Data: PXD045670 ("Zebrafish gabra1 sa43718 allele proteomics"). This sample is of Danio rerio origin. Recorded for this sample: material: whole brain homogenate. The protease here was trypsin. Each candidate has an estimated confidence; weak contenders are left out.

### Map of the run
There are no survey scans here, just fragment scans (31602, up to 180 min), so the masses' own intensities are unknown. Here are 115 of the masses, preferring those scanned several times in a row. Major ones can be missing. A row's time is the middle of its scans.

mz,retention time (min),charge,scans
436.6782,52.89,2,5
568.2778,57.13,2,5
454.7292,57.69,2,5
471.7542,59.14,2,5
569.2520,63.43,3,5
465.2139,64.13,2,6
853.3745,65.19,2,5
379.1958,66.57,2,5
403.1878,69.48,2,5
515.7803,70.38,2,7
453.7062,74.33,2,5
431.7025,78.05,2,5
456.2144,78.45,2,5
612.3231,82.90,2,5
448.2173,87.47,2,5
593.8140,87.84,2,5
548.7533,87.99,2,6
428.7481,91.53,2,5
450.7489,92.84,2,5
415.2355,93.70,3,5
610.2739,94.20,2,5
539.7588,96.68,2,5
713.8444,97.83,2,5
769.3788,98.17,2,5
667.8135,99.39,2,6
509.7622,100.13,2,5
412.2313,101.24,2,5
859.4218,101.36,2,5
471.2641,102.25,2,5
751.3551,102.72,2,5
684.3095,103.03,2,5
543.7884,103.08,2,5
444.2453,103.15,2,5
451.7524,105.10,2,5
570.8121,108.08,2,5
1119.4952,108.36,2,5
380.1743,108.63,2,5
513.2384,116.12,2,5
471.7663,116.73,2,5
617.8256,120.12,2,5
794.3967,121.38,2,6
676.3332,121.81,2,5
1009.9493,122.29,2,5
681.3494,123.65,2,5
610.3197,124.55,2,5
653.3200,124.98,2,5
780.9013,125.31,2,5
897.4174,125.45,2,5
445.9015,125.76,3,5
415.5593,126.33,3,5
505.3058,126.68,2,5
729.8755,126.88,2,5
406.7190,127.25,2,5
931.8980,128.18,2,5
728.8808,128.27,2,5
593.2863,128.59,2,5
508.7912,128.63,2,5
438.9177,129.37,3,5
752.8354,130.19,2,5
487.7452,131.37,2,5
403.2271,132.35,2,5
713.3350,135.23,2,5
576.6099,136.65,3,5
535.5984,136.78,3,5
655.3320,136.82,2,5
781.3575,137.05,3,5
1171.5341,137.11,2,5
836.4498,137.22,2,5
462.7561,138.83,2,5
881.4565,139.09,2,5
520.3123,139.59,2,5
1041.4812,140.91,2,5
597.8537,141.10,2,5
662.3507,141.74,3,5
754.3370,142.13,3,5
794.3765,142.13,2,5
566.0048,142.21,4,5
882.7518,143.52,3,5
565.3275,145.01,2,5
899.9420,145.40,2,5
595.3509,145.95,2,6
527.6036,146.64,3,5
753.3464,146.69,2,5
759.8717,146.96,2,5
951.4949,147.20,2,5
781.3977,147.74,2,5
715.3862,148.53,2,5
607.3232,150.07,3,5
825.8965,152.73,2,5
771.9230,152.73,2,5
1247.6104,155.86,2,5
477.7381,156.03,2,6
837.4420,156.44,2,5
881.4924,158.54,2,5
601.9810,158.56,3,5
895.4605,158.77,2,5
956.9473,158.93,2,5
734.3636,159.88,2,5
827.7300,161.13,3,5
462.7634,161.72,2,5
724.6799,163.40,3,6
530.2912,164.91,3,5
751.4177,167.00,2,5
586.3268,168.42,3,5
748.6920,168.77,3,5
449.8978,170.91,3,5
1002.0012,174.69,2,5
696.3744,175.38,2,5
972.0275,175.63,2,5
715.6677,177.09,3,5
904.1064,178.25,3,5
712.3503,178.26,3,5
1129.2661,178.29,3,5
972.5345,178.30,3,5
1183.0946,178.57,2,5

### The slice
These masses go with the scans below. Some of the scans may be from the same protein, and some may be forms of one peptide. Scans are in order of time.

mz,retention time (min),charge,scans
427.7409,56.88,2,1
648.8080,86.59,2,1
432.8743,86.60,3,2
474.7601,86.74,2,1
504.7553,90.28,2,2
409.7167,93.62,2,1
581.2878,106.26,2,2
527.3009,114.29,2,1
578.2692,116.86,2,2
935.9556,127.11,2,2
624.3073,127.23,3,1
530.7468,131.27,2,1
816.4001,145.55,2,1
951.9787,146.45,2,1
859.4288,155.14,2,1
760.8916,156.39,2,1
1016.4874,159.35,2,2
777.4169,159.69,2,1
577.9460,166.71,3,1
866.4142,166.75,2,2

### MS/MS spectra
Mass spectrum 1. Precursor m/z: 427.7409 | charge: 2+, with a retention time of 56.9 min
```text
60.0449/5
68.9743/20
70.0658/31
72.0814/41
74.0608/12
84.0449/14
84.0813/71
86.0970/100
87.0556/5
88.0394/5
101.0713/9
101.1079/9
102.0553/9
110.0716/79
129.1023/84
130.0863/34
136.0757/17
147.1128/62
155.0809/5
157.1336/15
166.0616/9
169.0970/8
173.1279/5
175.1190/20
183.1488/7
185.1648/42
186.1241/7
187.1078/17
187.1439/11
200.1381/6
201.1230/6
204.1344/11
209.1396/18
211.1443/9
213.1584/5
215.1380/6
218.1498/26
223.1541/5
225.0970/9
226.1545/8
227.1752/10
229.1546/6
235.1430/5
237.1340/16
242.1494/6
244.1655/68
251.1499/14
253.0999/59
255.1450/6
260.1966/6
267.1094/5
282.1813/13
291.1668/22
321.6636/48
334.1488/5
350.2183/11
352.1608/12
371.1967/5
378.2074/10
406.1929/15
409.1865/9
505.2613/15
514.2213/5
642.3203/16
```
Interpreted peaks:
y1+: 147.1128
y2+: 204.1344
y3+: 291.1668
y4+: 406.1929
y5+: 505.2613
y6+: 642.3203
y6++: 321.6636
y7++: 378.2074
b2+: 213.1584
b3+: 350.2183
y1-H2O+: 129.1023
y1-NH3+: 130.0863
y2-H2O+: 186.1241
y2-NH3+: 187.1078
a2+: 185.1648
HV-CO internal: 209.1396
IH-CO internal: 223.1541
HV internal: 237.1340
IH internal: 251.1499
HVD internal: 352.1608
immonium S: 60.0449
immonium V: 72.0814
immonium K-NH3: 84.0813
immonium L/I: 86.0970
immonium D: 88.0394
immonium K: 101.1079
immonium H: 110.0716
Candidate: VIHVDSGK (99%)

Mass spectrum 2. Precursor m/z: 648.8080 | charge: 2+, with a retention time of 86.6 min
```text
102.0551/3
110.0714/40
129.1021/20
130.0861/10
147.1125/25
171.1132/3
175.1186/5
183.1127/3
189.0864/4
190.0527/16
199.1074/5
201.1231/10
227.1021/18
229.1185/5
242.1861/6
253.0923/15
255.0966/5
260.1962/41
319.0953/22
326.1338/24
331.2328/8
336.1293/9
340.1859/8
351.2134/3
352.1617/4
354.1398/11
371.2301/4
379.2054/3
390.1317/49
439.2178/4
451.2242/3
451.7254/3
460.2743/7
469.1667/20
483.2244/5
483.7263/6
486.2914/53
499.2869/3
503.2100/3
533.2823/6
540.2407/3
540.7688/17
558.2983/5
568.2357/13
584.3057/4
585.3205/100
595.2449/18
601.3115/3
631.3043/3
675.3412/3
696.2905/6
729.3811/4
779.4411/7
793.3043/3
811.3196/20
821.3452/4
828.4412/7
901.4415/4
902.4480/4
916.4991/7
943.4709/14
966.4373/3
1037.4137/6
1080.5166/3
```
Interpreted peaks:
y1+: 147.1125
y2+: 260.1962
y4+: 486.2914
y5+: 601.3115
y6+: 729.3811
y7+: 828.4412
y8+: 943.4709
y9++: 540.7688
b3+: 354.1398
b4+: 469.1667
b5+: 568.2357
b6+: 696.2905
b7+: 811.3196
b9+: 1037.4137
y1-H2O+: 129.1021
y1-NH3+: 130.0861
y2-H2O+: 242.1861
y3-H2O+: 371.2301
b3-H2O+: 336.1293
b7-H2O+: 793.3043
a2+: 189.0864
a5+: 540.2407
PE-CO internal: 199.1074
PE internal: 227.1021
HD internal: 253.0923
PEL internal: 340.1859
HDV internal: 352.1617
immonium E: 102.0551
immonium H: 110.0714
Candidate: SEHDVQDPELK (99%)

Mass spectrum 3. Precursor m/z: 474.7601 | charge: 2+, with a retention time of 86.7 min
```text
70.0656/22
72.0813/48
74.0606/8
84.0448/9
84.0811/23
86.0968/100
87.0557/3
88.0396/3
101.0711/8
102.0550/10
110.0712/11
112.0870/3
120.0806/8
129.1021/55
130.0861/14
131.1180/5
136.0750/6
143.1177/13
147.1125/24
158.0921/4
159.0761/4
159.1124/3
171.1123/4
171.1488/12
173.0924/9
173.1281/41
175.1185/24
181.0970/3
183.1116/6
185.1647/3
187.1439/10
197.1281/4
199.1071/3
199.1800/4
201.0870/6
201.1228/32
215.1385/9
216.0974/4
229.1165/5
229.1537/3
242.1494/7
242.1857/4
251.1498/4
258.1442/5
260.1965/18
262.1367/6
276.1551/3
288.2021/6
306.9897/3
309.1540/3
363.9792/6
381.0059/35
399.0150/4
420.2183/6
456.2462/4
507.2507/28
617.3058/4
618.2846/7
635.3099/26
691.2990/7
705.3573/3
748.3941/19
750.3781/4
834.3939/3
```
Interpreted peaks:
y1+: 175.1185
y4+: 420.2183
y5+: 507.2507
y6+: 635.3099
y7+: 748.3941
b2+: 201.1228
y1-NH3+: 158.0921
y6-NH3+: 618.2846
y6-H2O++: 309.1540
b2-H2O+: 183.1116
a2+: 173.1281
immonium Q-NH3: 84.0448
immonium L/I: 86.0968
immonium Q: 101.0711
immonium R-NH3: 112.0870
Candidate: SLIQSSASR (99%)

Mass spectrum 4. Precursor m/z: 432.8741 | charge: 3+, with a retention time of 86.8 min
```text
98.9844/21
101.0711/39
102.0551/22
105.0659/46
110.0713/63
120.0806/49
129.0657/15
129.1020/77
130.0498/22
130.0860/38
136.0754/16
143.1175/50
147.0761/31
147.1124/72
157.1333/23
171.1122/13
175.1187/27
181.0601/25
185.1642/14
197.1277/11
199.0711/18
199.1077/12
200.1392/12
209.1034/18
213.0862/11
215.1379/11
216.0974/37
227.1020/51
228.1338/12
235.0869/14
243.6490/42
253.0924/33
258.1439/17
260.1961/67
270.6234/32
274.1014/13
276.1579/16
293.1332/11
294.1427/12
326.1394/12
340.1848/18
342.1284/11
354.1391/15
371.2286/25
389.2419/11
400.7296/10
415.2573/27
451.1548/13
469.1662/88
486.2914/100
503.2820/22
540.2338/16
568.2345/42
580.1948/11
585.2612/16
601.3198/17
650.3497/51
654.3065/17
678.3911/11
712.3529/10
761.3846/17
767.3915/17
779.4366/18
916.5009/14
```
Same neutral mass as scan 2, in a different charge state and at about the same time. Shared peaks include that scan's b3+, b4+, b5+, y1+, y2+, y4+ and y5+.
Interpreted peaks:
y1+: 147.1124
y2+: 260.1961
y3+: 389.2419
y4+: 486.2914
y4++: 243.6490
y5+: 601.3198
b3+: 354.1391
b4+: 469.1662
b4++: 235.0869
b5+: 568.2345
y1-H2O+: 129.1020
y1-NH3+: 130.0860
y3-H2O+: 371.2286
y6-NH3+: 712.3529
b2-H2O+: 199.0711
b4-H2O+: 451.1548
PEL internal: 340.1848
DPE internal: 342.1284
immonium Q: 101.0711
immonium E: 102.0551
immonium H: 110.0713
Candidate: SEHDVQDPELK (99%)

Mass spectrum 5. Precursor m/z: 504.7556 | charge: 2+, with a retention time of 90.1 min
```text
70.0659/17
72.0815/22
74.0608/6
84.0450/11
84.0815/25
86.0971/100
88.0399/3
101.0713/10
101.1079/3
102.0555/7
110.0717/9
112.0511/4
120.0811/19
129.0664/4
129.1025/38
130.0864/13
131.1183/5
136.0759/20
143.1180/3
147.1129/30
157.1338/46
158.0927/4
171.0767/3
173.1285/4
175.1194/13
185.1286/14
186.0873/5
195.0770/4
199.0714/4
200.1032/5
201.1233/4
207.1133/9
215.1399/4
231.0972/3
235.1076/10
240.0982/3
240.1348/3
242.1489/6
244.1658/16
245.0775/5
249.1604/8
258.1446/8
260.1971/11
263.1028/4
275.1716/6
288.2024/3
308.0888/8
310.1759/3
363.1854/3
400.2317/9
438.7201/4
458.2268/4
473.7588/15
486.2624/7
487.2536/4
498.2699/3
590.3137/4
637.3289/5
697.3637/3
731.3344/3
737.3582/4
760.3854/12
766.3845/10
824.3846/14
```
Interpreted peaks:
y1+: 147.1129
y2+: 275.1716
y7+: 824.3846
b2+: 185.1286
y1-H2O+: 129.1025
y1-NH3+: 130.0864
y2-NH3+: 258.1446
y7-CH4SO+: 760.3854
a2+: 157.1338
a3+: 244.1658
immonium Q-NH3: 84.0450
immonium K-NH3: 84.0815
immonium L/I: 86.0971
immonium D: 88.0399
immonium Q: 101.0713
immonium K: 101.1079
Candidate: ALSSM(ox)DLQK (98%)

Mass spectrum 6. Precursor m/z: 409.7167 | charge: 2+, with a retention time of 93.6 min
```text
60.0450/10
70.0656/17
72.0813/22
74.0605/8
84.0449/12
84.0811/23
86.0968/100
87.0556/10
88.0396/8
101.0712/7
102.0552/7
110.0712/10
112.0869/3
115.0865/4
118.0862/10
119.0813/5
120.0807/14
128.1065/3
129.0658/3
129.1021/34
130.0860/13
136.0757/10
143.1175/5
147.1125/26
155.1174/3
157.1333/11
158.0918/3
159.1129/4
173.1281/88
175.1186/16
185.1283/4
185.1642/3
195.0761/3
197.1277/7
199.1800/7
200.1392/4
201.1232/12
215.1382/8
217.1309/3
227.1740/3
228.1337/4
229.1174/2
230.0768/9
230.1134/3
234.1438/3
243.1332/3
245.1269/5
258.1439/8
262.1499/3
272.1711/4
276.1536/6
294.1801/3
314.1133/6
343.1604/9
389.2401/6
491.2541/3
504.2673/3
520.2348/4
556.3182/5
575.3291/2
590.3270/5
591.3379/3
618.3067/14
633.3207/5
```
Interpreted peaks:
y1+: 147.1125
y2+: 276.1536
y3+: 389.2401
y4+: 504.2673
y5+: 618.3067
b2+: 201.1232
y1-H2O+: 129.1021
y1-NH3+: 130.0860
y2-H2O+: 258.1439
a1+: 60.0450
a2+: 173.1281
LN-CO internal: 200.1392
LE-CO internal: 215.1382
LN internal: 228.1337
DL internal: 229.1174
ND internal: 230.0768
LE internal: 243.1332
LND internal: 343.1604
immonium E-H2O: 84.0449
immonium K-NH3: 84.0811
immonium L/I: 86.0968
immonium N: 87.0556
immonium D: 88.0396
immonium E: 102.0552
Candidate: SLNDLEK (99%)

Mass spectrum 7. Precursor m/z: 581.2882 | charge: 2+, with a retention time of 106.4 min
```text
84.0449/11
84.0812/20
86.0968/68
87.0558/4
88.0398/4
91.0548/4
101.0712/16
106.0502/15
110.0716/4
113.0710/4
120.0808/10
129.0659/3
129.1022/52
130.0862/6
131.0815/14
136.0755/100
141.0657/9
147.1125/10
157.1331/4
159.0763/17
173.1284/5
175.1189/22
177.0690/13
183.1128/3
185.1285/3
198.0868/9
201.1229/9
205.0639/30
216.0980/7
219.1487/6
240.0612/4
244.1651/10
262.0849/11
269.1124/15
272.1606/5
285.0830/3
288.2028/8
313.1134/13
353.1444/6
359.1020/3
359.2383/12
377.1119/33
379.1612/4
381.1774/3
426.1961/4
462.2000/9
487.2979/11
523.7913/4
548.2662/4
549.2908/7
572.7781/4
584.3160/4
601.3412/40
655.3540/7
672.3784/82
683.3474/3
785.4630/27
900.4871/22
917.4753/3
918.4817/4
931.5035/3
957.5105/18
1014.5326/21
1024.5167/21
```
Interpreted peaks:
y1+: 175.1189
y2+: 288.2028
y3+: 359.2383
y4+: 487.2979
y5+: 601.3412
y6+: 672.3784
y7+: 785.4630
y8+: 900.4871
y9+: 957.5105
y10+: 1014.5326
b2+: 205.0639
b3+: 262.0849
b4+: 377.1119
y5-NH3+: 584.3160
y6-NH3+: 655.3540
b2-CH4SO+: 141.0657
b3-CH4SO+: 198.0868
b4-CH4SO+: 313.1134
b4-H2O+: 359.1020
b5-CH4SO+: 426.1961
a2+: 177.0690
precursor-CH4SO++: 549.2908
precursor-NH3++: 572.7781
IA-CO internal: 157.1331
IA internal: 185.1285
immonium Q-NH3: 84.0449
immonium L/I: 86.0968
immonium N: 87.0558
immonium D: 88.0398
immonium Q: 101.0712
Candidate: M(ox)GGDIANQALR (99%)

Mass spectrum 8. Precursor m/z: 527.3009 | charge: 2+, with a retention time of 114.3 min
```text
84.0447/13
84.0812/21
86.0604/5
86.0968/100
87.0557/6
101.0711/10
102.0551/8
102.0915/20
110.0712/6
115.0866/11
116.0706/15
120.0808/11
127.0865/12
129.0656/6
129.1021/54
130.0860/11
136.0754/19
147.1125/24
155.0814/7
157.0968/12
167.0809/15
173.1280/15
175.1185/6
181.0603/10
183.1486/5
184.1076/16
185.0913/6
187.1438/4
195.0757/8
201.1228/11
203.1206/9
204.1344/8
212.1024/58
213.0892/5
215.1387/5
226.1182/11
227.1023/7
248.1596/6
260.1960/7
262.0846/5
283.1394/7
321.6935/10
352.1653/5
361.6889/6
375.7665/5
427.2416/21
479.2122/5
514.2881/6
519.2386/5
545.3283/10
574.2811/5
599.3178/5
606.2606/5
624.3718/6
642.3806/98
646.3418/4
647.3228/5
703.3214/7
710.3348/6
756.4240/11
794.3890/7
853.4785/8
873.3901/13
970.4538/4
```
Interpreted peaks:
y1+: 147.1125
y2+: 248.1596
y5+: 545.3283
y6+: 642.3806
y6++: 321.6935
y7+: 756.4240
y8+: 853.4785
y8++: 427.2416
b2+: 201.1228
y1-H2O+: 129.1021
y1-NH3+: 130.0860
y6-H2O+: 624.3718
a2+: 173.1280
immonium K-NH3: 84.0812
immonium L/I: 86.0968
immonium N: 87.0557
Candidate: LSPNPPSLTK (99%)

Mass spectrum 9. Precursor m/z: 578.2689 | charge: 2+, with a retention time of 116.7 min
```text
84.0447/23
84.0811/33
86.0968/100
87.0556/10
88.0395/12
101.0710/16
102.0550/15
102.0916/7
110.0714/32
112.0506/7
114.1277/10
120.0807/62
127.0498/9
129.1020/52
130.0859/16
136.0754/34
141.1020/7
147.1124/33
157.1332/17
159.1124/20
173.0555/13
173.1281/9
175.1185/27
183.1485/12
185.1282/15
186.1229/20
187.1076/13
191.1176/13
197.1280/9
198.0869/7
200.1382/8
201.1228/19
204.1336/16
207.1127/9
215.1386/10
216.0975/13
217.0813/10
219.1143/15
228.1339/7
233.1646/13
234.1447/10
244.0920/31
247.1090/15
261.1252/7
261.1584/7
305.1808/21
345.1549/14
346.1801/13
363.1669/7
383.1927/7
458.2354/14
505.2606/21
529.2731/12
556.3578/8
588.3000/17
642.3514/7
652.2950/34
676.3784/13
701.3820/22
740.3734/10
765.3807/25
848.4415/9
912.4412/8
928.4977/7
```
Interpreted peaks:
y1+: 147.1124
y2+: 204.1336
y3+: 305.1808
y5+: 505.2606
y6+: 652.2950
y7+: 765.3807
y7++: 383.1927
y8+: 912.4412
b2+: 173.0555
b3+: 244.0920
y1-H2O+: 129.1020
y1-NH3+: 130.0859
y2-H2O+: 186.1229
y2-NH3+: 187.1076
y6-CH4SO+: 588.3000
y7-CH4SO+: 701.3820
a3+: 216.0975
immonium E-H2O: 84.0447
immonium K-NH3: 84.0811
immonium L/I: 86.0968
immonium D: 88.0395
immonium E: 102.0550
immonium F: 120.0807
Candidate: GDAFIM(ox)AETGK (99%)

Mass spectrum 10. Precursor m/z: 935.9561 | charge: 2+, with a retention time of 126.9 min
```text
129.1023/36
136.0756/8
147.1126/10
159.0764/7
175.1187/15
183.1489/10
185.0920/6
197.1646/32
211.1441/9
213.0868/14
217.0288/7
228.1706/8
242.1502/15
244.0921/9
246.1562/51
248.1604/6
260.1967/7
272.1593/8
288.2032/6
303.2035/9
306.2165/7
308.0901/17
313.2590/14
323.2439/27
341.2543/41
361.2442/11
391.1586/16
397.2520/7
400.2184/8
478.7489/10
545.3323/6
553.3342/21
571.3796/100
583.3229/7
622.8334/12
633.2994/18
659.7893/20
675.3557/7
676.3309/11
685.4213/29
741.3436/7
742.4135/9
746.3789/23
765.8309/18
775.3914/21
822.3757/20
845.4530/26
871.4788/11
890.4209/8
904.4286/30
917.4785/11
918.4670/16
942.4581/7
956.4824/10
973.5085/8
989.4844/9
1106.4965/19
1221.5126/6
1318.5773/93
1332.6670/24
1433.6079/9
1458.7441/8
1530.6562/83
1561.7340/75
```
Interpreted peaks:
y1+: 175.1187
y2+: 246.1562
y6+: 676.3309
y7+: 775.3914
y8+: 890.4209
y10+: 1106.4965
y11+: 1221.5126
y12+: 1318.5773
y12++: 659.7893
y13+: 1433.6079
y14+: 1530.6562
y14++: 765.8309
y15++: 822.3757
b2+: 228.1706
b3+: 341.2543
b5+: 553.3342
b2-NH3+: 211.1441
b3-H2O+: 323.2439
b12-NH3++: 633.2994
a3+: 313.2590
PD-CO internal: 185.0920
PD internal: 213.0868
Candidate: KVIPDPDSEDVSEVDAR (99%)

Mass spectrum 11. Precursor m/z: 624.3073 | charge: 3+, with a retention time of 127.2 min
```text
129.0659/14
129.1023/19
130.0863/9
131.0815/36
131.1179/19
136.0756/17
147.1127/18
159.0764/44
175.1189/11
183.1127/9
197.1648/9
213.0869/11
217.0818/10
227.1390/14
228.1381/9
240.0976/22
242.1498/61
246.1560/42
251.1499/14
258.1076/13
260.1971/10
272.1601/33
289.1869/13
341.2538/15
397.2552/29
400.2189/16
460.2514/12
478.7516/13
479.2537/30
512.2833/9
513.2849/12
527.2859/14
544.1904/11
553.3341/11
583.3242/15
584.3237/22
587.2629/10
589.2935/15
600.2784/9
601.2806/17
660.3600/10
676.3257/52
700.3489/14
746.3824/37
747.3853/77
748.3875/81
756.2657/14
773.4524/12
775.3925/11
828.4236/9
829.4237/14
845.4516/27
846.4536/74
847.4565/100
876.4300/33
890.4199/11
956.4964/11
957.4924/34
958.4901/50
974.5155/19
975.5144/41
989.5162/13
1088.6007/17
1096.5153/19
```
Same neutral mass as scan 10, in a different charge state and at about the same time. The peaks in common include scan 10's b3+, b5+, y1+, y2+, y6+, y7+ and y8+.
Interpreted peaks:
y1+: 175.1189
y2+: 246.1560
y4+: 460.2514
y5+: 589.2935
y6+: 676.3257
y7+: 775.3925
y8+: 890.4199
b3+: 341.2538
b5+: 553.3341
b10+: 1096.5153
b7-NH3+: 748.3875
Candidate: KVIPDPDSEDVSEVDAR (99%)
Apparently also in the isolation window: SALQVYADHLK (2+, m/z 622.84): y1+ 147.1127, b2+ 159.0764, y2+ 260.1971, b3+ 272.1601, y3+ 397.2552, b4+ 400.2189, y4+ 512.2833, y6+ 746.3824, y7+ 845.4516

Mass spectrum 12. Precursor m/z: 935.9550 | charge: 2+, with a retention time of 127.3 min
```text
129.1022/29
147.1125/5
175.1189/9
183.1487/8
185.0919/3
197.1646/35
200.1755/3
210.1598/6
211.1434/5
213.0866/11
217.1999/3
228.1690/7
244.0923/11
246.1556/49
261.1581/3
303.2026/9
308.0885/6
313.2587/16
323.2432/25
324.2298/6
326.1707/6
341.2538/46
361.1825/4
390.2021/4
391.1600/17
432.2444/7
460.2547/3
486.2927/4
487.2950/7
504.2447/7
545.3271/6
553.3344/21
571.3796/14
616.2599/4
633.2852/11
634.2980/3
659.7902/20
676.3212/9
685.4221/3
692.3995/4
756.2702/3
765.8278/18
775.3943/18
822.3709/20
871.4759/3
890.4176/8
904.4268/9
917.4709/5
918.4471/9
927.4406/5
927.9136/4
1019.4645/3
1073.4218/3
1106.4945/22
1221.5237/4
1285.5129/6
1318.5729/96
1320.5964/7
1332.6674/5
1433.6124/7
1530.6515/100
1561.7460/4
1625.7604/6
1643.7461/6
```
Same precursor as scan 10 and at about the same time. Shared peaks include that scan's y10+, y11+, y12+, y12++, y13+, y14+, y14++ and y15++.
Interpreted peaks:
y1+: 175.1189
y2+: 246.1556
y3+: 361.1825
y4+: 460.2547
y6+: 676.3212
y7+: 775.3943
y8+: 890.4176
y9+: 1019.4645
y10+: 1106.4945
y11+: 1221.5237
y12+: 1318.5729
y12++: 659.7902
y13+: 1433.6124
y14+: 1530.6515
y14++: 765.8278
y15+: 1643.7461
y15++: 822.3709
b2+: 228.1690
b3+: 341.2538
b5+: 553.3344
b15+: 1625.7604
b2-H2O+: 210.1598
b2-NH3+: 211.1434
b3-H2O+: 323.2432
b3-NH3+: 324.2298
a2+: 200.1755
a3+: 313.2587
precursor-NH3++: 927.4406
PD-CO internal: 185.0919
PD internal: 213.0866
IPD internal: 326.1707
Candidate: KVIPDPDSEDVSEVDAR (99%)

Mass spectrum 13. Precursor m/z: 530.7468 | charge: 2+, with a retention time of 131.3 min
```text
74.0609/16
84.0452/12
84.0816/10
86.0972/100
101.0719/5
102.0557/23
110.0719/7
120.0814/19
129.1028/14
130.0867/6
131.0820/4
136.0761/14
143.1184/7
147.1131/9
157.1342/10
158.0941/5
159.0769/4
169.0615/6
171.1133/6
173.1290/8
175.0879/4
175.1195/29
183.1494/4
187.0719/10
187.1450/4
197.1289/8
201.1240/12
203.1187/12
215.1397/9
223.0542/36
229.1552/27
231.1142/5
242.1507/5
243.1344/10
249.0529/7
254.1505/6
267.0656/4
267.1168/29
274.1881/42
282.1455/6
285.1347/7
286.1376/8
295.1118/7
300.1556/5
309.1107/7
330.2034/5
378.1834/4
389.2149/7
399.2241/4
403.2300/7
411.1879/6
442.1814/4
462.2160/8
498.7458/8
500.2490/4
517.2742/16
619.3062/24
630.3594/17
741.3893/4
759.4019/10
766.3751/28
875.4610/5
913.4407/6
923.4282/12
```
Interpreted peaks:
y1+: 175.1195
y3+: 403.2300
y5+: 619.3062
y6+: 766.3751
y7+: 913.4407
b2+: 295.1118
b3+: 442.1814
y1-NH3+: 158.0941
b2-CH4SO+: 231.1142
b3-CH4SO+: 378.1834
a2+: 267.1168
precursor-CH4SO++: 498.7458
immonium E-H2O: 84.0452
immonium E: 102.0557
immonium F: 120.0814
Candidate: M(ox)FFSEVER (90%)
Apparently also in the isolation window: EGLEIQDVR (2+, m/z 529.78): b2+ 187.0719, y2+ 274.1881, b3+ 300.1556, y3+ 389.2149, y4+ 517.2742, y5+ 630.3594, y6+ 759.4019

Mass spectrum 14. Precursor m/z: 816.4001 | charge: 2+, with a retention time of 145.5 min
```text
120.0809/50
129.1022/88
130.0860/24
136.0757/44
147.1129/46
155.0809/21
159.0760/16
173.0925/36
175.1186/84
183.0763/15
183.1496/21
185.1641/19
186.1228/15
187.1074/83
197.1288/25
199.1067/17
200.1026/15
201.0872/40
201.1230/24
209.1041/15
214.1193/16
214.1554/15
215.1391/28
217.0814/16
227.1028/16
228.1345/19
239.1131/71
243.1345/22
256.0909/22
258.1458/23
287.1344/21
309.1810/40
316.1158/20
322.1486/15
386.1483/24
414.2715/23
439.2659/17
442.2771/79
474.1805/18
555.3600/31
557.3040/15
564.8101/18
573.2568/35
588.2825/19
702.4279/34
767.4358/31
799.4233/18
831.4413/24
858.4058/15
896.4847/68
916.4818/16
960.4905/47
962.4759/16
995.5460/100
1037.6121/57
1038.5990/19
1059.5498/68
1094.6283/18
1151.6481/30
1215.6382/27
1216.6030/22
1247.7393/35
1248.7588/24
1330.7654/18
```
Interpreted peaks:
y1+: 175.1186
y4+: 442.2771
y5+: 555.3600
y7+: 831.4413
y8+: 960.4905
y9+: 1059.5498
y11+: 1215.6382
b2+: 201.0872
b3+: 316.1158
b5+: 474.1805
b6+: 573.2568
y7-CH4SO+: 767.4358
y8-CH4SO+: 896.4847
y9-CH4SO+: 995.5460
y11-CH4SO+: 1151.6481
b2-H2O+: 183.0763
a2+: 173.0925
TGV internal: 258.1458
Candidate: AEDTGVVEM(ox)ELPVAR (99%)

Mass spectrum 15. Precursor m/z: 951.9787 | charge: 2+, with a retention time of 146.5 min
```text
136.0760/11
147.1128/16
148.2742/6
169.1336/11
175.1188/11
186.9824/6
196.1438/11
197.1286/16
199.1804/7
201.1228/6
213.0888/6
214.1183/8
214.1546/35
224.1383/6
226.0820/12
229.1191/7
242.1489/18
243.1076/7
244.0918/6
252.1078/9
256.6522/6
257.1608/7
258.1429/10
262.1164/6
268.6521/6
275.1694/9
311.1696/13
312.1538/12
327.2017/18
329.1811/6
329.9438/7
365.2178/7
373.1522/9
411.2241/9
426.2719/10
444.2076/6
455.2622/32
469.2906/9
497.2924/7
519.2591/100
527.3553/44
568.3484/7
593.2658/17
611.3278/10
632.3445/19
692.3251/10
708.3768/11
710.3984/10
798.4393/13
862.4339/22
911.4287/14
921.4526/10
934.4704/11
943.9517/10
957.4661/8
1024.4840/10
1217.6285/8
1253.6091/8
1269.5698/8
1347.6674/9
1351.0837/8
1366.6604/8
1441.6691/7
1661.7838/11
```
Interpreted peaks:
y1+: 147.1128
y2+: 275.1694
y4+: 519.2591
y5+: 632.3445
y7+: 862.4339
y10+: 1217.6285
y14+: 1661.7838
b2+: 242.1489
b3+: 329.1811
y2-H2O+: 257.1608
y2-NH3+: 258.1429
y4-CH4SO+: 455.2622
y5-CH4SO+: 568.3484
y7-CH4SO+: 798.4393
b2-H2O+: 224.1383
b3-H2O+: 311.1696
b3-NH3+: 312.1538
b4-NH3+: 411.2241
b9-NH3+: 1024.4840
b11-H2O+: 1253.6091
a2+: 214.1546
IS internal: 201.1228
EN-H2O internal: 226.0820
VE internal: 229.1191
NQ internal: 243.1076
EN internal: 244.0918
PM(ox)Q internal: 373.1522
Candidate: QISVEENQITELPM(ox)QK (99%)

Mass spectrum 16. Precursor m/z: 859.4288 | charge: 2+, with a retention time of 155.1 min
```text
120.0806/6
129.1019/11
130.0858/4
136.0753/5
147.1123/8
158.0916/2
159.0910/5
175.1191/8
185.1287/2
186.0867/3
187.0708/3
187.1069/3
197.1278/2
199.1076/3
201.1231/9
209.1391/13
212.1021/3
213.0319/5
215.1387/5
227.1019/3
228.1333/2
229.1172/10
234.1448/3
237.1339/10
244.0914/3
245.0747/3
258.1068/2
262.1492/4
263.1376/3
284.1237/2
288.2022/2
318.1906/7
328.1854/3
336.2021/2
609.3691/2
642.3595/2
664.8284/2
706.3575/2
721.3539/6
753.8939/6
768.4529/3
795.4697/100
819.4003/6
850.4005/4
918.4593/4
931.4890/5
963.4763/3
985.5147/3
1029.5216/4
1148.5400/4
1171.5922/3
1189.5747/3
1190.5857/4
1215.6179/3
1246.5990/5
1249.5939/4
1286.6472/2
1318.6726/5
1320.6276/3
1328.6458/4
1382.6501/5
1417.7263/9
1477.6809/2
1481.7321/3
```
Interpreted peaks:
y1+: 175.1191
y2+: 288.2022
y6+: 706.3575
y12+: 1382.6501
y13+: 1481.7321
b2+: 237.1339
b3+: 336.2021
y1-NH3+: 158.0916
y6-CH4SO+: 642.3595
y11-CH4SO+: 1171.5922
y13-CH4SO+: 1417.7263
b3-H2O+: 318.1906
a2+: 209.1391
immonium F: 120.0806
Candidate: HVVFGELTEGM(ox)DVLR (90%)
Apparently also in the isolation window: VELEGPEIEGPESGFK (2+, m/z 858.92): y1+ 147.1123, b2+ 229.1172, y7+ 721.3539, y9+ 963.4763, y11+ 1189.5747, y12+ 1246.5990

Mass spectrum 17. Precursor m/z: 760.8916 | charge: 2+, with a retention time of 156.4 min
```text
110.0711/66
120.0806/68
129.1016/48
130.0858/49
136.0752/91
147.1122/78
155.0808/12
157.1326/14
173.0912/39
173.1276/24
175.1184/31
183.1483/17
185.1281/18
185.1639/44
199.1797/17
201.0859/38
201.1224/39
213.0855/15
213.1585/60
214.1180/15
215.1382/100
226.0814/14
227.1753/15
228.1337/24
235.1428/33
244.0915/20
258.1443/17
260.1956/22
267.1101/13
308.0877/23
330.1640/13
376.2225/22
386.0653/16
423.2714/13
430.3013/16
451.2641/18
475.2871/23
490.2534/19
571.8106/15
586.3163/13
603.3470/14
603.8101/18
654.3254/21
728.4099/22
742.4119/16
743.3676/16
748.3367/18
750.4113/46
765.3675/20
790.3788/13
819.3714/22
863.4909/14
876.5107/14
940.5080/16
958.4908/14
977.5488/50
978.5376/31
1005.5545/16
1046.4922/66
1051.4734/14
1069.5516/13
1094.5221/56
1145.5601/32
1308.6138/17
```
Interpreted peaks:
y1+: 147.1122
y4+: 490.2534
y6+: 748.3367
y7+: 819.3714
y10+: 1046.4922
y11+: 1145.5601
y12+: 1308.6138
b2+: 213.1585
b3+: 376.2225
b4+: 475.2871
y1-H2O+: 129.1016
y1-NH3+: 130.0858
y2-H2O+: 258.1443
a2+: 185.1639
VGG internal: 214.1180
GGL internal: 228.1337
immonium Y: 136.0752
Candidate: VLYVGGLAEEVDEK (90%)
Apparently also in the isolation window: LSLHEYM(ox)SIGLLK (2+, m/z 760.42): b2+ 201.1224, y2+ 260.1956, y4+ 430.3013, b4+ 451.2641, b6+ 743.3676, y8+ 940.5080, y9+ 1069.5516

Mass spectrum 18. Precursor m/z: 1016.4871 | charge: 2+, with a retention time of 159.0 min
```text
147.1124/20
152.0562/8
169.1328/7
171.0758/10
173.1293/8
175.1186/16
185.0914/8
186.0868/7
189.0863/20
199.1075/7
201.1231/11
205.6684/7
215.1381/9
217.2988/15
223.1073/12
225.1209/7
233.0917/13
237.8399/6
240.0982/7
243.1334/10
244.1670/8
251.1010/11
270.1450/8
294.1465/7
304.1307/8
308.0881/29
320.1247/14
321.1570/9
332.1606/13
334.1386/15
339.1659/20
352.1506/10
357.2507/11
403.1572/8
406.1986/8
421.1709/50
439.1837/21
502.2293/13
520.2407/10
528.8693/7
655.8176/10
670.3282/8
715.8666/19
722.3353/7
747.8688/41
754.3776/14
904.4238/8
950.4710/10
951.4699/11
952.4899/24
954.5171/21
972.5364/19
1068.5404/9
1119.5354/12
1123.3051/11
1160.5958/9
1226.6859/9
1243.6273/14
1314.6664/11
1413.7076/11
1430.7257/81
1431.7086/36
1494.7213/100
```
Interpreted peaks:
y1+: 147.1124
y6+: 754.3776
y9+: 1068.5404
y11++: 655.8176
y13+: 1494.7213
y13++: 747.8688
b2+: 189.0863
b3+: 352.1506
b4+: 439.1837
b7+: 722.3353
y13-CH4SO+: 1430.7257
y13-CH4SO++: 715.8666
b2-H2O+: 171.0758
b3-H2O+: 334.1386
b4-H2O+: 421.1709
b5-H2O+: 520.2407
IM(ox)A internal: 332.1606
Candidate: TSYSVPSNQNSIM(ox)AELFK (90%)

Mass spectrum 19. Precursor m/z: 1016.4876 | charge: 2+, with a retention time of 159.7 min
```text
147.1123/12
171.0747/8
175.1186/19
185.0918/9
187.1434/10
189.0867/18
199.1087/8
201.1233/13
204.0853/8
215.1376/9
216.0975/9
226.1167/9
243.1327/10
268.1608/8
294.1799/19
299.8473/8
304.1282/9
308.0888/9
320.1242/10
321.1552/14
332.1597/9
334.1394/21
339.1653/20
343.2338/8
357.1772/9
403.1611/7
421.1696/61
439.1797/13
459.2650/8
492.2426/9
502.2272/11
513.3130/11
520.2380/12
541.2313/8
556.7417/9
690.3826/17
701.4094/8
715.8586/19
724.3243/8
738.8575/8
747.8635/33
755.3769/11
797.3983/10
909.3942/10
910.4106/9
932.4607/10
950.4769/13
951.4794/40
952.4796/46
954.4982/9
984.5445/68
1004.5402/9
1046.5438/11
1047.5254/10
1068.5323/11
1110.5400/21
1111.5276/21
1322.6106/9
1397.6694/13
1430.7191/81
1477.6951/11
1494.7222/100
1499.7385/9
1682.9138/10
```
Same precursor as scan 18. Shared peaks include that scan's b2+, b4+, y1+, y9+, y13+ and y13++.
Interpreted peaks:
y1+: 147.1123
y2+: 294.1799
y8+: 954.4982
y9+: 1068.5323
y12+: 1397.6694
y13+: 1494.7222
y13++: 747.8635
y14++: 797.3983
b2+: 189.0867
b4+: 439.1797
y6-CH4SO+: 690.3826
y9-CH4SO+: 1004.5402
y13-CH4SO+: 1430.7191
y13-NH3+: 1477.6951
y13-H2O++: 738.8575
b2-H2O+: 171.0747
b3-H2O+: 334.1394
b4-H2O+: 421.1696
b5-H2O+: 520.2380
PSNQN internal: 541.2313
Candidate: TSYSVPSNQNSIM(ox)AELFK (90%)

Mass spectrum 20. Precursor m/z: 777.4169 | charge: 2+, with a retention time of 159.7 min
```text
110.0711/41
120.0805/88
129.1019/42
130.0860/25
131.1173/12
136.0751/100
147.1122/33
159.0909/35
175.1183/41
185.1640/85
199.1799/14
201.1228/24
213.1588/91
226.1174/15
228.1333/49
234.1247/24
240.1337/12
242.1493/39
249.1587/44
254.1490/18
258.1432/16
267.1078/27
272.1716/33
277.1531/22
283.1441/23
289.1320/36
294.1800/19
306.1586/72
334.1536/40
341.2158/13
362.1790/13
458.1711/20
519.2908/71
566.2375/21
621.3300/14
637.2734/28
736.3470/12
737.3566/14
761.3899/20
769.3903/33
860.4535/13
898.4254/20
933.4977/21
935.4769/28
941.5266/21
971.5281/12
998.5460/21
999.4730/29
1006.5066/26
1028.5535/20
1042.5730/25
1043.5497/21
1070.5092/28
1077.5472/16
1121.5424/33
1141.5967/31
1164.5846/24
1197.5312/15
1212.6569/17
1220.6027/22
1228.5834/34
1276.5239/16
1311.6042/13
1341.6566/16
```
Interpreted peaks:
y1+: 147.1122
y8+: 933.4977
b2+: 267.1078
b5+: 621.3300
y1-H2O+: 129.1019
y1-NH3+: 130.0860
y2-H2O+: 258.1432
y9-H2O+: 1043.5497
b3-H2O+: 362.1790
b8-NH3+: 935.4769
immonium H: 110.0711
immonium F: 120.0805
Candidate: HELLQPFSVLNEK (90%)

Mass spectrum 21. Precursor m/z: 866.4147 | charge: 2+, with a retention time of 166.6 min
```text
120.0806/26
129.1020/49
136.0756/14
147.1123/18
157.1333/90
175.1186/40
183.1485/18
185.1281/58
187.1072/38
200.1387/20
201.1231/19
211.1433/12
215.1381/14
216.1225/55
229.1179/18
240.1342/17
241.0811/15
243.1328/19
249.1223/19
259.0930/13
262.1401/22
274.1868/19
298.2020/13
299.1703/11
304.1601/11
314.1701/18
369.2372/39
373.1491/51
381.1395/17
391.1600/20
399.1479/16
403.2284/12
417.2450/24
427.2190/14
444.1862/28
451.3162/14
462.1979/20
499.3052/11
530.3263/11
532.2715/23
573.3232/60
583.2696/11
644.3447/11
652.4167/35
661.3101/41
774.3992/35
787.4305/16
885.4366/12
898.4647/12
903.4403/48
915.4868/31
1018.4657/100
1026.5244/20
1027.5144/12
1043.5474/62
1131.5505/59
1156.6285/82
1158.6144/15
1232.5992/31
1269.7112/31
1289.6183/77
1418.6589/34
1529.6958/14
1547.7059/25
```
Interpreted peaks:
y1+: 175.1186
y2+: 274.1868
y3+: 403.2284
y4+: 532.2715
y5+: 661.3101
y6+: 774.3992
y7+: 903.4403
y8+: 1018.4657
y9+: 1131.5505
y10+: 1232.5992
y11+: 1289.6183
y12+: 1418.6589
y13+: 1547.7059
b2+: 185.1281
b3+: 314.1701
y7-H2O+: 885.4366
y13-H2O+: 1529.6958
b6-H2O+: 583.2696
a2+: 157.1333
LD-CO internal: 201.1231
TL internal: 215.1381
LD internal: 229.1179
EE-H2O internal: 241.0811
IE internal: 243.1328
EE internal: 259.0930
Candidate: AIEEGTLDEIEEEVR (99%)
Apparently also in the isolation window: EFNALLQQQEILER (2+, m/z 865.95): y2+ 304.1601, b3+ 391.1600, y3+ 417.2450, b4+ 462.1979, y4+ 530.3263, y6+ 787.4305, y7+ 915.4868, y8+ 1043.5474, y9+ 1156.6285, y10+ 1269.7112

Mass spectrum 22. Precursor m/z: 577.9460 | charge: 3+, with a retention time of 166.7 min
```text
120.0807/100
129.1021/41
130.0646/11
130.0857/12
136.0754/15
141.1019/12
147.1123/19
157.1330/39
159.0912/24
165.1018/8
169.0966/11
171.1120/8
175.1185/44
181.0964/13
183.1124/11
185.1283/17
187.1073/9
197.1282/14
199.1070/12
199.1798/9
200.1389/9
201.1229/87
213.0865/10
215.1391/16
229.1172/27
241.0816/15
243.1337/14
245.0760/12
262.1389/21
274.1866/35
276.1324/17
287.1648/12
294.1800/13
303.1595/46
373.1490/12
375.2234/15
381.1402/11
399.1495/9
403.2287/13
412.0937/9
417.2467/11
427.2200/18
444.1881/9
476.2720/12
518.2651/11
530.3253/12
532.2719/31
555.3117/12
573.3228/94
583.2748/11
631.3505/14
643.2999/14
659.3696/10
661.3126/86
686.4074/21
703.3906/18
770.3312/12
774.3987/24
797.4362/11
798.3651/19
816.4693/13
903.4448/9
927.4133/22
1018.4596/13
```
The same neutral mass as scan 21, at another charge and at about the same time. Shared peaks include scan 21's y1+, y2+, y3+, y4+, y5+, y6+, y7+ and y8+.
Interpreted peaks:
y1+: 175.1185
y2+: 274.1866
y3+: 403.2287
y4+: 532.2719
y5+: 661.3126
y6+: 774.3987
y7+: 903.4448
y8+: 1018.4596
b2+: 185.1283
y5-H2O+: 643.2999
b6-H2O+: 583.2748
a2+: 157.1330
Candidate: AIEEGTLDEIEEEVR (98%)
Apparently also in the isolation window: EKGDGPWFQIPTIDK (3+, m/z 577.63): y1+ 147.1123, y2+ 262.1389, y3+ 375.2234, y4+ 476.2720, y5+ 573.3228, y6+ 686.4074

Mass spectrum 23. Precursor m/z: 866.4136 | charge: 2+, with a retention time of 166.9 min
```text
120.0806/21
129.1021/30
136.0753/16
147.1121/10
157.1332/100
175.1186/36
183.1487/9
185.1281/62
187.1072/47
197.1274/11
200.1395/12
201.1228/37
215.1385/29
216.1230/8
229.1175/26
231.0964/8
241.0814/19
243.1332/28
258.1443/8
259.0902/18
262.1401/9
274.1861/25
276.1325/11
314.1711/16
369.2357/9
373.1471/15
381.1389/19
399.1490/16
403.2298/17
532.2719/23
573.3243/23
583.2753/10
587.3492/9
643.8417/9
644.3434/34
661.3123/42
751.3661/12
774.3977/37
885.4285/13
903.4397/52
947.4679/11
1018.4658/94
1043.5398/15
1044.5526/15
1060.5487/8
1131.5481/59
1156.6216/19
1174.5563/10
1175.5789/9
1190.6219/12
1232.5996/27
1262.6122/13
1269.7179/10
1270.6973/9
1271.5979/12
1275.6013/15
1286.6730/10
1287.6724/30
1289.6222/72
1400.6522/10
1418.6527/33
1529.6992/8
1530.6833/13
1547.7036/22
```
The same precursor as scan 21 and at about the same time. Shared peaks include that scan's y6+, y7+, y8+, y9+, y10+, y11+, y12+ and y13+.
Interpreted peaks:
y1+: 175.1186
y2+: 274.1861
y3+: 403.2298
y4+: 532.2719
y5+: 661.3123
y6+: 774.3977
y7+: 903.4397
y8+: 1018.4658
y9+: 1131.5481
y10+: 1232.5996
y11+: 1289.6222
y12+: 1418.6527
y13+: 1547.7036
b2+: 185.1281
b3+: 314.1711
y7-H2O+: 885.4285
y11-H2O+: 1271.5979
y12-H2O+: 1400.6522
y13-H2O+: 1529.6992
y13-NH3+: 1530.6833
b6-H2O+: 583.2753
a2+: 157.1332
TL-H2O internal: 197.1274
LD-CO internal: 201.1228
TL internal: 215.1385
LD internal: 229.1175
EE-CO internal: 231.0964
EE-H2O internal: 241.0814
IE internal: 243.1332
EE internal: 259.0902
Candidate: AIEEGTLDEIEEEVR (90%)

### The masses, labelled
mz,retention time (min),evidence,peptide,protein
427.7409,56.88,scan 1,VIHVDSGK,smarca4a
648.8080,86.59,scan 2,SEHDVQDPELK,pa2g4a
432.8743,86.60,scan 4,SEHDVQDPELK,pa2g4a
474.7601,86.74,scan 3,SLIQSSASR,pa2g4a
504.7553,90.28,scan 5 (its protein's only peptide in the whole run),ALSSM(ox)DLQK,chmp1a (rests on one peptide)
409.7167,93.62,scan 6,SLNDLEK,smarca4a
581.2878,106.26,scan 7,M(ox)GGDIANQALR,pa2g4a
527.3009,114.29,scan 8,LSPNPPSLTK,smarca4a
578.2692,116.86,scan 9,GDAFIM(ox)AETGK,pa2g4a
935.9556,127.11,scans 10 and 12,KVIPDPDSEDVSEVDAR,smarca4a
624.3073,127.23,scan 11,KVIPDPDSEDVSEVDAR,smarca4a
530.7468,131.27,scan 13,M(ox)FFSEVER,pa2g4a
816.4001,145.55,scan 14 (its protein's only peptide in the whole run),AEDTGVVEM(ox)ELPVAR,phyhipla (rests on one peptide)
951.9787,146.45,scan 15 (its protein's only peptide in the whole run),QISVEENQITELPM(ox)QK,lrrc20 (rests on one peptide)
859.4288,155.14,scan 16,HVVFGELTEGM(ox)DVLR,ppie
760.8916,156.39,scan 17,VLYVGGLAEEVDEK,ppie
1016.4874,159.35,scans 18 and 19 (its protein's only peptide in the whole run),TSYSVPSNQNSIM(ox)AELFK,ctsba (rests on one peptide)
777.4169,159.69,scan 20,HELLQPFSVLNEK,pa2g4a
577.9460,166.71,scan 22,AIEEGTLDEIEEEVR,smarca4a
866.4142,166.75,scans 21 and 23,AIEEGTLDEIEEEVR,smarca4a

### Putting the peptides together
- Scans 1, 6, 8, 10, 11, 12, 21, 22 and 23: 5 peptides of Brahma protein-like protein 1 (smarca4a, Q7ZSY3). These scans cover residues 637-644, 701-717, 1370-1384, 1433-1442 and 1502-1508 of its 1627 residues.
- Scans 2, 3, 4, 7, 9, 13 and 20: 6 peptides of Novel protein similar to human proliferation-associated 2G4 protein (PA2G4) (pa2g4a, Q8AW82). These scans cover residues 22-32, 51-61, 263-270, 298-310 and 344-363 of its 392 residues.
- Scans 16 and 17: 2 peptides of Peptidyl-prolyl cis-trans isomerase E (ppie, A0A0R4IBK2). These scans cover residues 38-51 and 294-308 of its 333 residues.